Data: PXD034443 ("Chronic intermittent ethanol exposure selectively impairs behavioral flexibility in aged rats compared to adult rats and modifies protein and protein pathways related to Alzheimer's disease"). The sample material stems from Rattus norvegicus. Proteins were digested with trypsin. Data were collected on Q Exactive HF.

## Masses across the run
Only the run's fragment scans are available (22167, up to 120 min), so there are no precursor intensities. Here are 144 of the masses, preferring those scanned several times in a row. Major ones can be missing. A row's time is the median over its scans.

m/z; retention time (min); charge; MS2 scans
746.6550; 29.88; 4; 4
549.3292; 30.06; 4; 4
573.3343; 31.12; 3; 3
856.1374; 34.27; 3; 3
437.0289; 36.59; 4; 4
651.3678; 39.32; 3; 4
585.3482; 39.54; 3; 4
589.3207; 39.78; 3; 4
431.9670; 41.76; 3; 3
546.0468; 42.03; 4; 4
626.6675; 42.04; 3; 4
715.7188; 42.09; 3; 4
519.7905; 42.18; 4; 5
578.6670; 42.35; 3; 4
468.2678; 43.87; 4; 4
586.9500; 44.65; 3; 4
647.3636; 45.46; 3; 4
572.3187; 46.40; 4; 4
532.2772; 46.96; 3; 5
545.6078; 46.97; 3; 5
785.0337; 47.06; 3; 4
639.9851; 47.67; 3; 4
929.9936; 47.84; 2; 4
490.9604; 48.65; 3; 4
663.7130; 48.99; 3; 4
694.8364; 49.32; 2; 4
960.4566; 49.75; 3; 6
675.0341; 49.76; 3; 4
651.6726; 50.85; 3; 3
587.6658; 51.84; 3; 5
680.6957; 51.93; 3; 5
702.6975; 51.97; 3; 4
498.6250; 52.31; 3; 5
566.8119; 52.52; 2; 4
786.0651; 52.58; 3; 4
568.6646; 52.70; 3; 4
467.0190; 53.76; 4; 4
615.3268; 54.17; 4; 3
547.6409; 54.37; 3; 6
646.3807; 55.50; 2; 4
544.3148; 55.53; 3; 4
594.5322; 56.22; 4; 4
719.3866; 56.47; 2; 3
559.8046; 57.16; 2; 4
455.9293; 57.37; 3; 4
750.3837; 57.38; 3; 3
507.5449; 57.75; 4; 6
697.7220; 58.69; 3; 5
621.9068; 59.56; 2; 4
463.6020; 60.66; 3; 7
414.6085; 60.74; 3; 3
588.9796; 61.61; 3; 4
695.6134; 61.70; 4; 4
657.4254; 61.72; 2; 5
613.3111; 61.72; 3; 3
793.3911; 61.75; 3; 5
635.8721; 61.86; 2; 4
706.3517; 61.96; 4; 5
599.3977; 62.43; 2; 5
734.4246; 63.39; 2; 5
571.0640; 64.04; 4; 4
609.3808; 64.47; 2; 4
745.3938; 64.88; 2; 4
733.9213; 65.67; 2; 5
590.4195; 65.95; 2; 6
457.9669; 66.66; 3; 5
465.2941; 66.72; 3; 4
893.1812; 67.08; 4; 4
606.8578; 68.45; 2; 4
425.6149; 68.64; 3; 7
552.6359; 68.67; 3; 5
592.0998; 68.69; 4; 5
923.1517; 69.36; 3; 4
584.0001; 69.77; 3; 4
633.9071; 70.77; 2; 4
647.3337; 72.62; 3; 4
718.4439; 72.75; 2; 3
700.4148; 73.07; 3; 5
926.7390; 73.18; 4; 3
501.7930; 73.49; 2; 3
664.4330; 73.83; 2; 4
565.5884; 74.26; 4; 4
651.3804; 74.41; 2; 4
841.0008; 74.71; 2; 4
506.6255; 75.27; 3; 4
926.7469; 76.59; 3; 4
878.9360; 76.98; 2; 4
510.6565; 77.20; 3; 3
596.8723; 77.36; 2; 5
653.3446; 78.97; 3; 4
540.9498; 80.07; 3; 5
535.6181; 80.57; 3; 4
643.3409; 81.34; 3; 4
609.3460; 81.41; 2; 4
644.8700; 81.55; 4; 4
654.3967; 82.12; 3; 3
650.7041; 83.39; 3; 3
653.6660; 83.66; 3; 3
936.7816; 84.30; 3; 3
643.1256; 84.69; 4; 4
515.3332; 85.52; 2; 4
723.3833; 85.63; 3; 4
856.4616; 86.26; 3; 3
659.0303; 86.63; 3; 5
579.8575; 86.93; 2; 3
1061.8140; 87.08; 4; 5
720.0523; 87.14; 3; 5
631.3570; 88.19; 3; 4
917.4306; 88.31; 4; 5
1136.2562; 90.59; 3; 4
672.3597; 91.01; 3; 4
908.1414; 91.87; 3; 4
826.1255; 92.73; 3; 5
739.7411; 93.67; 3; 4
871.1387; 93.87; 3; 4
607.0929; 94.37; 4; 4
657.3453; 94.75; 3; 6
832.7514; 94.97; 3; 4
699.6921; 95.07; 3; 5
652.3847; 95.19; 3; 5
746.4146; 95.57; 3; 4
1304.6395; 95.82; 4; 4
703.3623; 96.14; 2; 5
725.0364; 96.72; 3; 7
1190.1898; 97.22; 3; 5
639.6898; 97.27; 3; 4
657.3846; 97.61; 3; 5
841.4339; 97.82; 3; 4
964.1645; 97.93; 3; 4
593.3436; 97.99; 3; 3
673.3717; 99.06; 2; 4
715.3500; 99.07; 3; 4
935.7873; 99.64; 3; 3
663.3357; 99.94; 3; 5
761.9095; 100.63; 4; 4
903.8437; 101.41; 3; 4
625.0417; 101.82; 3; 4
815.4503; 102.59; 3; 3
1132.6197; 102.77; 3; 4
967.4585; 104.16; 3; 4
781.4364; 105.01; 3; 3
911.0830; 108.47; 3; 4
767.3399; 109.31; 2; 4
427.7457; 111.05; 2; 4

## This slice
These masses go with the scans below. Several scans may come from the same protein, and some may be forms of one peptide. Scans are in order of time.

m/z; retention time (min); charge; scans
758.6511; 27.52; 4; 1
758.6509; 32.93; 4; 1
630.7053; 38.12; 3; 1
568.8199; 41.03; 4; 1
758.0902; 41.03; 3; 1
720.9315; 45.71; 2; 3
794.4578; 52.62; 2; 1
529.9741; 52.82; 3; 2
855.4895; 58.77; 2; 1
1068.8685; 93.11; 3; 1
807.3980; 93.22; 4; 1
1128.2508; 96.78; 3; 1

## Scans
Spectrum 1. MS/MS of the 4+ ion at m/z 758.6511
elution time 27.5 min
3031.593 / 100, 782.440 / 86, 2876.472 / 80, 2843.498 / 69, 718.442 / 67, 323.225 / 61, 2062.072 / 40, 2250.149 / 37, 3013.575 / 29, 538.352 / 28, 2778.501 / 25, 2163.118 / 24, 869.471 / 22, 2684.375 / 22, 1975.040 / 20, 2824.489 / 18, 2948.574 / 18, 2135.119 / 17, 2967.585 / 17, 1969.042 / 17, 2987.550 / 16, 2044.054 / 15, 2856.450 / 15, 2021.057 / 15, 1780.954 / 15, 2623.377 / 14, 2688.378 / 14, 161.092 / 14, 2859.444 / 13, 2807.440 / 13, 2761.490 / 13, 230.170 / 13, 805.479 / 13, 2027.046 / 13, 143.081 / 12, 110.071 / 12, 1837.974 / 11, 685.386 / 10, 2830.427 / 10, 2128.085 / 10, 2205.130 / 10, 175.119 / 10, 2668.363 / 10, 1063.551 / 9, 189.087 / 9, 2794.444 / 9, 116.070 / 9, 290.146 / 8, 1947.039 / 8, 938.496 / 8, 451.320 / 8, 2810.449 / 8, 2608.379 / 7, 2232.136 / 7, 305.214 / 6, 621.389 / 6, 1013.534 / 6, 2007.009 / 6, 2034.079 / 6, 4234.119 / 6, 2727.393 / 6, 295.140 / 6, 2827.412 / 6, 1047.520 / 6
Peak annotations: y1 = 451.320; y2 = 538.352; y3 = 685.386; y4 = 782.440; y5 = 869.471; y7 = 1063.551; y13 = 2027.046; y14 = 2128.085; b13 = 1969.042; b14^2+ = 1013.534; b15 = 2163.118; b16 = 2250.149; y3-CH4SO = 621.389; y4-CH4SO = 718.442; y5-CH4SO = 805.479; b16-H2O = 2232.136; a15 = 2135.119; prec = 3031.593; Imm-H = 110.071; tag ion = 305.214
Best match: (tmtpro)-STPSQVTSAEEK(tmtpro)DGHSPM(ox)SK(tmtpro) (probable)
Protein: Microtubule-associated protein 1A (Map1a, P34926)

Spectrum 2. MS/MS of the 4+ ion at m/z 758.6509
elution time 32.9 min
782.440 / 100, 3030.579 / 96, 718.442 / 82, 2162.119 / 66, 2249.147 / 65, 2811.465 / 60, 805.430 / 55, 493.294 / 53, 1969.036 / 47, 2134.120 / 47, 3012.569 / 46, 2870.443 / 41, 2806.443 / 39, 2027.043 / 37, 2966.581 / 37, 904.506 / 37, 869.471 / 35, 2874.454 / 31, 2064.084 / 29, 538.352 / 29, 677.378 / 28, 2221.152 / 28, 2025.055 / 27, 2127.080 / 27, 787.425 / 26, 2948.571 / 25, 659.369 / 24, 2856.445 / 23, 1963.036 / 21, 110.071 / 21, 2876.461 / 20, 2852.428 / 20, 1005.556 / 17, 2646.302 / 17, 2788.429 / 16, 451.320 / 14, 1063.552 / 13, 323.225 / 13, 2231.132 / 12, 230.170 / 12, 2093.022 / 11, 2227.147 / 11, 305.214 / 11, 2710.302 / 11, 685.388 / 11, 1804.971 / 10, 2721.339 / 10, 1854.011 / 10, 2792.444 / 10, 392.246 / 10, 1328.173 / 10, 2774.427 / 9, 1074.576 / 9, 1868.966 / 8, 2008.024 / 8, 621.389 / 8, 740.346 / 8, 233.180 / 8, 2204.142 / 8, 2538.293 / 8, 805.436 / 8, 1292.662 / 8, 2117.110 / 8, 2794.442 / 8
Same precursor as scan 1, but 5 min later. Shared peaks include that scan's b13, y1, y2, y3, y4, y5, y7 and y13.
Peak annotations: y1 = 451.320; y2 = 538.352; y3 = 685.388; y4 = 782.440; y5 = 869.471; y7 = 1063.552; y11 = 1868.966; y13 = 2027.043; y15 = 2227.147; b1 = 392.246; b2 = 493.294; b4 = 677.378; b5 = 805.436; b6 = 904.506; b7 = 1005.556; b10 = 1292.662; b12 = 1854.011; b13 = 1969.036; y3-CH4SO = 621.389; y4-CH4SO = 718.442; y11-CH4SO = 1804.971; y13-CH4SO = 1963.036; y14-CH4SO = 2064.084; b4-H2O = 659.369; b5-H2O = 787.425; b8-H2O = 1074.576; Imm-H = 110.071; tag ion = 305.214
Best match: (tmtpro)-STPSQVTSAEEK(tmtpro)DGHSPM(ox)SK(tmtpro) (confident)
Protein: Microtubule-associated protein 1A (Map1a, P34926)

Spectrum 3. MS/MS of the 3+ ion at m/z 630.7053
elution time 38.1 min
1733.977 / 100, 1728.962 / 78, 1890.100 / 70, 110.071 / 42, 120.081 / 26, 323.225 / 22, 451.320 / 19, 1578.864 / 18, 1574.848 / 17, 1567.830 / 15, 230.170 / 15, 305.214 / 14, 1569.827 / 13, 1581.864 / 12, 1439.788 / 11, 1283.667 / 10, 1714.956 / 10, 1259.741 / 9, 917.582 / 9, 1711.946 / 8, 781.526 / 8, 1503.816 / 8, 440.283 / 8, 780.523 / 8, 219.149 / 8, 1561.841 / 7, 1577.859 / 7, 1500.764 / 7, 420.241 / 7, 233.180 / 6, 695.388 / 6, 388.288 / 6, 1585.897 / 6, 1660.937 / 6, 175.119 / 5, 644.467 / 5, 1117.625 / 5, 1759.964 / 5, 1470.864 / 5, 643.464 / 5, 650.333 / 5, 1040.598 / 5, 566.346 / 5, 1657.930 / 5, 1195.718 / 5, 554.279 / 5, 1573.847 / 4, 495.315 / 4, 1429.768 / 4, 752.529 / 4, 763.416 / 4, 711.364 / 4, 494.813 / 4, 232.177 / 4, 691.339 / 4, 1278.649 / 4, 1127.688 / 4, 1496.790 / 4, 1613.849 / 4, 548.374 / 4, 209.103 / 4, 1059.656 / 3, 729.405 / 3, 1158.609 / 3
Peak annotations: y1 = 451.320; y2 = 566.346; y3 = 695.388; y4 = 1127.688; y7 = 1470.864; b1 = 420.241; b3 = 650.333; b4 = 763.416; b5 = 1195.718; b7 = 1439.788; prec = 1890.100; tag ion = 305.214
Best match: (tmtpro)-DETLK(tmtpro)EDK(tmtpro) (probable)
Protein: Microtubule-associated protein 1A (Map1a, P34926)

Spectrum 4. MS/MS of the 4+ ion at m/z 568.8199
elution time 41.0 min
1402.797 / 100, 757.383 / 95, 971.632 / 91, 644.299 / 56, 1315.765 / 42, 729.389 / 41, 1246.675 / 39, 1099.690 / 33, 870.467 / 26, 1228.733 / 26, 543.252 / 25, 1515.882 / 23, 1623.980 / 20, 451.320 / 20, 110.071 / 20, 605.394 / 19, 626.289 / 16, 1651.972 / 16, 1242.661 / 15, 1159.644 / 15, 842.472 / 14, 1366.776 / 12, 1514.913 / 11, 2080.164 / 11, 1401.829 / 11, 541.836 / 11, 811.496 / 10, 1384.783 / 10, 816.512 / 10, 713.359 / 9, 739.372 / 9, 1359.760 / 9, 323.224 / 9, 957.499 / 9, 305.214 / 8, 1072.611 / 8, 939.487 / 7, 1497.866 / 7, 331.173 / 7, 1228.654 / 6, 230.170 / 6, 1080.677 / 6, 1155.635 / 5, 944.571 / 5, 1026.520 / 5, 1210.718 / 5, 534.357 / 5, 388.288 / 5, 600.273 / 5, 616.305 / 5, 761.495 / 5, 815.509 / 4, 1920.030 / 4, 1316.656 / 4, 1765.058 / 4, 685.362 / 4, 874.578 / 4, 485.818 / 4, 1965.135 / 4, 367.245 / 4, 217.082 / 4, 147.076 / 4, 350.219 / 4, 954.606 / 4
Peak annotations: y1 = 451.320; y3 = 605.394; y4 = 761.495; y5 = 874.578; y6 = 971.632; y7 = 1099.690; y8 = 1228.733; y9 = 1315.765; y10 = 1402.797; y11 = 1515.882; b3 = 331.173; b5 = 543.252; b6 = 644.299; b7 = 757.383; b8 = 870.467; b9 = 957.499; y6-NH3 = 954.606; y7-NH3^2+ = 541.836; y8-H2O = 1210.718; y10-H2O = 1384.783; y11-H2O = 1497.866; y16-H2O = 2080.164; b6-H2O = 626.289; b7-H2O = 739.372; b9-H2O = 939.487; b10-H2O = 1026.520; a2 = 147.076; a6 = 616.305; a7 = 729.389; a8 = 842.472; DT internal = 217.082; PLR internal = 367.245; tag ion = 305.214
Best match: SSRPDTLLSSEQPLRPGK(tmtpro) (confident)
Protein: Microtubule-associated protein 1A (Map1a, P34926)

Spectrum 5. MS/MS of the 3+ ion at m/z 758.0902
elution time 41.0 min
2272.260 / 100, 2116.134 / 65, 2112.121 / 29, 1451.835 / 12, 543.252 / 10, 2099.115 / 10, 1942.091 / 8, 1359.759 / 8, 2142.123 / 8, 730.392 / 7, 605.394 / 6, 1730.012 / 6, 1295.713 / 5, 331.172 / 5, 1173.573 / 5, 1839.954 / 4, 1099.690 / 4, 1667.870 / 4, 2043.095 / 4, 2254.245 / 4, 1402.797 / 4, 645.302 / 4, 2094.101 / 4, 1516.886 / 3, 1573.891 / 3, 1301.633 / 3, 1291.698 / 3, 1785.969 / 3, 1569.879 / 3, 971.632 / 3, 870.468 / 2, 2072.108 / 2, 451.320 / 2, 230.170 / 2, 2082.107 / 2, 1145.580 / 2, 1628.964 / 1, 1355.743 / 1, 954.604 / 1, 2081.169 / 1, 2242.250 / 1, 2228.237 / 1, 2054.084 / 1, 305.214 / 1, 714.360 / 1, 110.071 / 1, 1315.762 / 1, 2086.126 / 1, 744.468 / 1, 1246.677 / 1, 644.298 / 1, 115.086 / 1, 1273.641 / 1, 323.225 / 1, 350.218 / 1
Same neutral mass as scan 4, at another charge and at about the same time. The peaks in common include scan 4's b6, b8, y1, y3, y6, y7, y9 and y10.
Peak annotations: y1 = 451.320; y3 = 605.394; y6 = 971.632; y7 = 1099.690; y9 = 1315.762; y10 = 1402.797; y12 = 1628.964; y13 = 1730.012; y15 = 1942.091; b3 = 331.172; b5 = 543.252; b6 = 644.298; b8 = 870.468; b11 = 1173.573; b12 = 1301.633; b15 = 1667.870; y4-NH3 = 744.468; y6-NH3 = 954.604; y16-NH3 = 2081.169; a11 = 1145.580; a12 = 1273.641; prec = 2272.260; tag ion = 305.214
Best match: SSRPDTLLSSEQPLRPGK(tmtpro) (confident)
Protein: Microtubule-associated protein 1A (Map1a, P34926)

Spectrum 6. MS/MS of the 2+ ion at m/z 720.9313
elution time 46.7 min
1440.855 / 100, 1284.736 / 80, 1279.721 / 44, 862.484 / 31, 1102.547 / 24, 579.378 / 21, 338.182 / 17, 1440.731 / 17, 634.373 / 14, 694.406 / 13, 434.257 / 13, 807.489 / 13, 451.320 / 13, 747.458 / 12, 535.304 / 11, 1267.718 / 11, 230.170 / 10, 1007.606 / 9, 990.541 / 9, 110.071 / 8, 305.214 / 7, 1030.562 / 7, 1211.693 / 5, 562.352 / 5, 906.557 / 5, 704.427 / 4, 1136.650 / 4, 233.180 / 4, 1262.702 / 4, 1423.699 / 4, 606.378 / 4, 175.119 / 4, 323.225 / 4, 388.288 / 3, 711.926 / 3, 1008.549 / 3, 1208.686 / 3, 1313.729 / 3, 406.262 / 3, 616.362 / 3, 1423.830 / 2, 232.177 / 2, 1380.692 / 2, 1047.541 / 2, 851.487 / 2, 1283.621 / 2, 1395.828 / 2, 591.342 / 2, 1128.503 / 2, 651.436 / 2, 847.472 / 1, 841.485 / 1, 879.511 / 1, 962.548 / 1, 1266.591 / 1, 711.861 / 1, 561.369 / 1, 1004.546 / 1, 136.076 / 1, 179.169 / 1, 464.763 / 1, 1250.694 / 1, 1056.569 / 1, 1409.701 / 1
Peak annotations: y1 = 451.320; y2 = 579.378; y3 = 694.406; y4 = 807.489; y5 = 906.557; y6 = 1007.606; b1 = 434.257; b2 = 535.304; b3 = 634.373; b4 = 747.458; b5 = 862.484; b6 = 990.541; y2-H2O = 561.369; y2-NH3 = 562.352; b3-H2O = 616.362; a1 = 406.262; a3 = 606.378; a6 = 962.548; prec-H2O^2+ = 711.926; prec = 1440.855; tag ion = 305.214
Best match: (tmtpro)-ETVLDQK(tmtpro) (confident)
Protein: Microtubule-associated protein 1A (Map1a, P34926)

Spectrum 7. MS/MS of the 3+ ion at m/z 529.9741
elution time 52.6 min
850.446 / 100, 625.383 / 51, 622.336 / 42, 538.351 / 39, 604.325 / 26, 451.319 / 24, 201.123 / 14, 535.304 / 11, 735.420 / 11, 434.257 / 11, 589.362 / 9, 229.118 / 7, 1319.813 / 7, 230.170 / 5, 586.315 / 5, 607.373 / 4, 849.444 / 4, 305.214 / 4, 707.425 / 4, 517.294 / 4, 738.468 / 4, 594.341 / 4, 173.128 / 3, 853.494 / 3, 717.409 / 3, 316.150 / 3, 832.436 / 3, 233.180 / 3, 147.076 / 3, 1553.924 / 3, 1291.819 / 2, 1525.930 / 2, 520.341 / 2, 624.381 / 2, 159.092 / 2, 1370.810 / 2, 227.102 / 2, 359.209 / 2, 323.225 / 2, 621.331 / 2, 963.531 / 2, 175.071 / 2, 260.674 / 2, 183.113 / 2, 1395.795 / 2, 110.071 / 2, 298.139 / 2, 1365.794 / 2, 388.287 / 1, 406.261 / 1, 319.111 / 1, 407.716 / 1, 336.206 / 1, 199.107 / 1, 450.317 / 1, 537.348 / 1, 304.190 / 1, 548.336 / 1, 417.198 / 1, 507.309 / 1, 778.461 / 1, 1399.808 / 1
Peak annotations: y1 = 451.319; y2 = 538.351; y3 = 625.383; y4 = 738.468; y5 = 853.494; b1 = 434.257; b2 = 535.304; b3 = 622.336; b4 = 735.420; b5 = 850.446; b6 = 963.531; y2-H2O = 520.341; y2-H2O^2+ = 260.674; y3-H2O = 607.373; y3-H2O^2+ = 304.190; b2-H2O = 517.294; b3-H2O = 604.325; b4-H2O = 717.409; b5-H2O = 832.436; a1 = 406.261; a2 = 507.309; a3 = 594.341; a4 = 707.425; SS-CO internal = 147.076; SL-CO internal = 173.128; SS internal = 175.071; SL-H2O internal = 183.113; SL internal = 201.123; LD internal = 229.118; SLD-H2O internal = 298.139; SLD internal = 316.150; TSLD internal = 417.198; tag ion = 305.214
Best match: (tmtpro)-ETSLDISSK(tmtpro) (confident)
Protein: Microtubule-associated protein 1A (Map1a, P34926)

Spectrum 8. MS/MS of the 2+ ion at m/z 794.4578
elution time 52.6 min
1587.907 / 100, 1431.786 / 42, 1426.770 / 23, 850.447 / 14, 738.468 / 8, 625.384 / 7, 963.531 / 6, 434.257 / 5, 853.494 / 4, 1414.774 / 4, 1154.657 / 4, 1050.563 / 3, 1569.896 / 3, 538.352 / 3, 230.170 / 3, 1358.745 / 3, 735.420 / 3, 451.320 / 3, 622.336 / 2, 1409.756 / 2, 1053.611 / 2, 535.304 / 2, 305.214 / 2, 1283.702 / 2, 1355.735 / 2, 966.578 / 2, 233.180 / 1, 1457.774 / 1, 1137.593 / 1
The same neutral mass as scan 7, in a different charge state and at about the same time. Shared peaks include that scan's b4, b5, b6, y1, y2, y3, y4 and y5.
Peak annotations: y1 = 451.320; y2 = 538.352; y3 = 625.384; y4 = 738.468; y5 = 853.494; y6 = 966.578; y7 = 1053.611; y8 = 1154.657; b1 = 434.257; b2 = 535.304; b3 = 622.336; b4 = 735.420; b5 = 850.447; b6 = 963.531; b7 = 1050.563; b8 = 1137.593; prec = 1587.907; tag ion = 305.214
Best match: (tmtpro)-ETSLDISSK(tmtpro) (confident)
Protein: Microtubule-associated protein 1A (Map1a, P34926)

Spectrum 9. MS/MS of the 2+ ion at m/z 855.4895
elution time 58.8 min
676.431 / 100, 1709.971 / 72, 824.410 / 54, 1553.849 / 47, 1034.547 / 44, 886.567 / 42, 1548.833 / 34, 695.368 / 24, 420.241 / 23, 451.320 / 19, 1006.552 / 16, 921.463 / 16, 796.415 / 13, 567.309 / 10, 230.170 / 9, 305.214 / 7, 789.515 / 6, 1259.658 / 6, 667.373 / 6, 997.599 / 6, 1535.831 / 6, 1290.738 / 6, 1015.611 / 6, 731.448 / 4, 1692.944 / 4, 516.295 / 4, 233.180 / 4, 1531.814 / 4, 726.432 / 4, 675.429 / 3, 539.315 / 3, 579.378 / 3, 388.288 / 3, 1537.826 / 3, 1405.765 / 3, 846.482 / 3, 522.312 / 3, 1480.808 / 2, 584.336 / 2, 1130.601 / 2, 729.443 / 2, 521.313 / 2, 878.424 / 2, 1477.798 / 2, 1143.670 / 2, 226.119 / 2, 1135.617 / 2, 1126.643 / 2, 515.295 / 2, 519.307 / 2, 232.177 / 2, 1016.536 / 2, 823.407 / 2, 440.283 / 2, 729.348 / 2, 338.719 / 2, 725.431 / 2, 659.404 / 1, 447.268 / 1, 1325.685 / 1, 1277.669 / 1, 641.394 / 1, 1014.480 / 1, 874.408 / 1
Peak annotations: y1 = 451.320; y2 = 579.378; y3 = 676.431; y4 = 789.515; y5 = 886.567; y6 = 1015.611; y7 = 1143.670; y8 = 1290.738; b1 = 420.241; b2 = 567.309; b3 = 695.368; b4 = 824.410; b5 = 921.463; b6 = 1034.547; b8 = 1259.658; y3-NH3 = 659.404; y6-H2O = 997.599; y7-NH3 = 1126.643; b6-H2O = 1016.536; a2 = 539.315; a3 = 667.373; a4 = 796.415; a6 = 1006.552; prec-H2O^2+ = 846.482; prec = 1709.971; PQ internal = 226.119; tag ion = 305.214
Best match: (tmtpro)-DFQEPLPQK(tmtpro) (confident)
Protein: Microtubule-associated protein 1A (Map1a, P34926)

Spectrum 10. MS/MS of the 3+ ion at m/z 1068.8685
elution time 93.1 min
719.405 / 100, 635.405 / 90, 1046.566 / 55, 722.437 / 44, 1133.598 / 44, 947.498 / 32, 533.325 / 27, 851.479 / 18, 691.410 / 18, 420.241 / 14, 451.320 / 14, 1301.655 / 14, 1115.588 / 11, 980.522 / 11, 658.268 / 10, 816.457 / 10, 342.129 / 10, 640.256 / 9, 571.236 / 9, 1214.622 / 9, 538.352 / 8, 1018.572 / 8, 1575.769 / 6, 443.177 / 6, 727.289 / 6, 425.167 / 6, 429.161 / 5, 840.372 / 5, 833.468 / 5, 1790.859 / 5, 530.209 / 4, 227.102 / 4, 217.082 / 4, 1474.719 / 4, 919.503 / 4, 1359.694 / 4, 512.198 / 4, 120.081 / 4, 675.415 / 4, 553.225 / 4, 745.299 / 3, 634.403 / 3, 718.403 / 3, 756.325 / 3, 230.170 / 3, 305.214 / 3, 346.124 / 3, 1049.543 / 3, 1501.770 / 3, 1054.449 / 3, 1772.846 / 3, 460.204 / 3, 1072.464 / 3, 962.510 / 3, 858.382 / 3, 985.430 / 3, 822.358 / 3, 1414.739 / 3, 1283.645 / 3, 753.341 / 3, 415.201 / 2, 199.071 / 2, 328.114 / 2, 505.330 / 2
Peak annotations: y1 = 451.320; y2 = 538.352; y3 = 635.405; y4 = 722.437; y5 = 851.479; y6 = 980.522; y8 = 1214.622; y9 = 1301.655; y10 = 1414.739; y11 = 1501.770; b1 = 420.241; b2 = 533.325; b3 = 719.405; b4 = 816.457; b5 = 947.498; b6 = 1046.566; b7 = 1133.598; b9 = 1359.694; b10 = 1474.719; b11 = 1575.769; b13 = 1790.859; y5-H2O = 833.468; y6-H2O = 962.510; y7-H2O = 1049.543; y9-H2O = 1283.645; b7-H2O = 1115.588; b13-H2O = 1772.846; a2 = 505.330; a3 = 691.410; a5 = 919.503; a6 = 1018.572; DT-H2O internal = 199.071; DT internal = 217.082; PE internal = 227.102; EDT-H2O internal = 328.114; PED internal = 342.129; EDT internal = 346.124; PMVS internal = 415.201; SPED internal = 429.161; PEDT internal = 443.177; PEDTQ internal = 571.236; PEDTQS internal = 658.268; Imm-F = 120.081; tag ion = 305.214
Best match: (tmtpro)-DLWPMVSPEDTQSLSFSEESPSK(tmtpro) (confident)
Protein: Microtubule-associated protein 1A (Map1a, P34926)

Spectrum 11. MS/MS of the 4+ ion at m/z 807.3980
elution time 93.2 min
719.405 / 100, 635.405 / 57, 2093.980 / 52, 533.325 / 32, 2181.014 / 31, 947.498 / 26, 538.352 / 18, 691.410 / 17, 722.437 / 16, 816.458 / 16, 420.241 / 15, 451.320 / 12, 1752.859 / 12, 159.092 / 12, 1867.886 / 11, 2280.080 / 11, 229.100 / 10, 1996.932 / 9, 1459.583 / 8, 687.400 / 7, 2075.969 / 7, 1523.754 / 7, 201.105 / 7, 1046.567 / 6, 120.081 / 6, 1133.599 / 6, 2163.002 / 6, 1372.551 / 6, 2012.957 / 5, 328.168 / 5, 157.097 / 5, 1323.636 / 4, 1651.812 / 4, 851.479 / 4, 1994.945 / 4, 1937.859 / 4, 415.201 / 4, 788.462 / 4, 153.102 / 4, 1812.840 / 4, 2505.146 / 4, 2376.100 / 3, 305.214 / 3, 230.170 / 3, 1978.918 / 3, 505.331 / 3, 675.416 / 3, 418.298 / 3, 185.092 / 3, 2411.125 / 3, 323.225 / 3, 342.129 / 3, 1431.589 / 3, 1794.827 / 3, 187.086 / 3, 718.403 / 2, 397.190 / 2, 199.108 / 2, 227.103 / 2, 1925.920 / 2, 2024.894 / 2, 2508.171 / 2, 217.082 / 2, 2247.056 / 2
Peak annotations: -
Best match: unknown

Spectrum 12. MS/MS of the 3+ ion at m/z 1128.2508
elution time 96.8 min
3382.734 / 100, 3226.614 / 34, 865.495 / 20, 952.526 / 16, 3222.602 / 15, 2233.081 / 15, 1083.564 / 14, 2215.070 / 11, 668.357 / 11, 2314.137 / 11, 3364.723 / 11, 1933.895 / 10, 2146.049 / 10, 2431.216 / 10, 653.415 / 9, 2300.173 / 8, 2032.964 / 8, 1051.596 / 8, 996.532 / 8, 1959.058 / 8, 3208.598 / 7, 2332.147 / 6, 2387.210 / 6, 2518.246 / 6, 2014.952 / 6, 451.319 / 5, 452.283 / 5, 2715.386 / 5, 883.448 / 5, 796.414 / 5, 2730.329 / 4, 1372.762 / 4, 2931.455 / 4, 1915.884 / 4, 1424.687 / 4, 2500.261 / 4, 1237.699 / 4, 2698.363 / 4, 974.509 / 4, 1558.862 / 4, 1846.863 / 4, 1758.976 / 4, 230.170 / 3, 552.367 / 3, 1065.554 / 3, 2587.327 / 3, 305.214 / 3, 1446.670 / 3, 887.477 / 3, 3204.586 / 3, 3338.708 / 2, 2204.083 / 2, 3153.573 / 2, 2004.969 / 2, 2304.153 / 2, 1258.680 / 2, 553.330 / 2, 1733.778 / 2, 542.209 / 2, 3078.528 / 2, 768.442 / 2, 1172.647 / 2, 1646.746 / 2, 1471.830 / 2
Peak annotations: y1 = 451.319; y2 = 552.367; y3 = 653.415; y4 = 768.442; y5 = 865.495; y6 = 952.526; y7 = 1051.596; y9 = 1237.699; y16 = 1959.058; y19 = 2300.173; y20 = 2387.210; y22 = 2587.327; y23 = 2715.386; y25 = 2931.455; b1 = 452.283; b2 = 553.330; b3 = 668.357; b4 = 796.414; b5 = 883.448; b6 = 996.532; b7 = 1083.564; b10 = 1424.687; b12 = 1646.746; b13 = 1733.778; b14 = 1846.863; b15 = 1933.895; b16 = 2032.964; b17 = 2146.049; b18 = 2233.081; b19 = 2332.147; b20 = 2431.216; b21 = 2518.246; b23 = 2730.329; y23-NH3 = 2698.363; b7-H2O = 1065.554; b15-H2O = 1915.884; b16-H2O = 2014.952; b18-H2O = 2215.070; b19-H2O = 2314.137; a16 = 2004.969; a19 = 2304.153; prec = 3382.734; tag ion = 305.214
Best match: (tmtpro)-FTDQSLSPEDAESLSVLSVVSPDTTK(tmtpro), carrying a sodium ion in place of a proton (+21.982 Da) at an undetermined site (probable)
Protein: Microtubule-associated protein 1A (Map1a, P34926)

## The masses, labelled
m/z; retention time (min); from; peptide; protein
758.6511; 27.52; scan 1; (tmtpro)-STPSQVTSAEEK(tmtpro)DGHSPM(ox)SK(tmtpro); Map1a
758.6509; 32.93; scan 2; (tmtpro)-STPSQVTSAEEK(tmtpro)DGHSPM(ox)SK(tmtpro); Map1a
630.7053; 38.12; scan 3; (tmtpro)-DETLK(tmtpro)EDK(tmtpro); Map1a
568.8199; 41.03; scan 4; SSRPDTLLSSEQPLRPGK(tmtpro); Map1a
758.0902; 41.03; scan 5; SSRPDTLLSSEQPLRPGK(tmtpro); Map1a
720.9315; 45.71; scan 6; (tmtpro)-ETVLDQK(tmtpro); Map1a
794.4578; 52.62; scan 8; (tmtpro)-ETSLDISSK(tmtpro); Map1a
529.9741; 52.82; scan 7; (tmtpro)-ETSLDISSK(tmtpro); Map1a
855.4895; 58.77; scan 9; (tmtpro)-DFQEPLPQK(tmtpro); Map1a
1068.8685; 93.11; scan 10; (tmtpro)-DLWPMVSPEDTQSLSFSEESPSK(tmtpro); Map1a
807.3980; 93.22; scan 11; unknown; -
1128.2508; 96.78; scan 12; (tmtpro)-FTDQSLSPEDAESLSVLSVVSPDTTK(tmtpro) + a sodium ion in place of a proton (+21.982 Da) (site open); Map1a

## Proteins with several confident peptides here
- Scans 1, 2, 3, 4, 5, 6, 7, 8, 9, 10 and 12: 8 peptides of Microtubule-associated protein 1A (Map1a, P34926). These scans cover residues 1128-1153, 1172-1203, 1536-1543, 1561-1567, 1723-1731, 2375-2392 and 2620-2639 of its 2774 residues.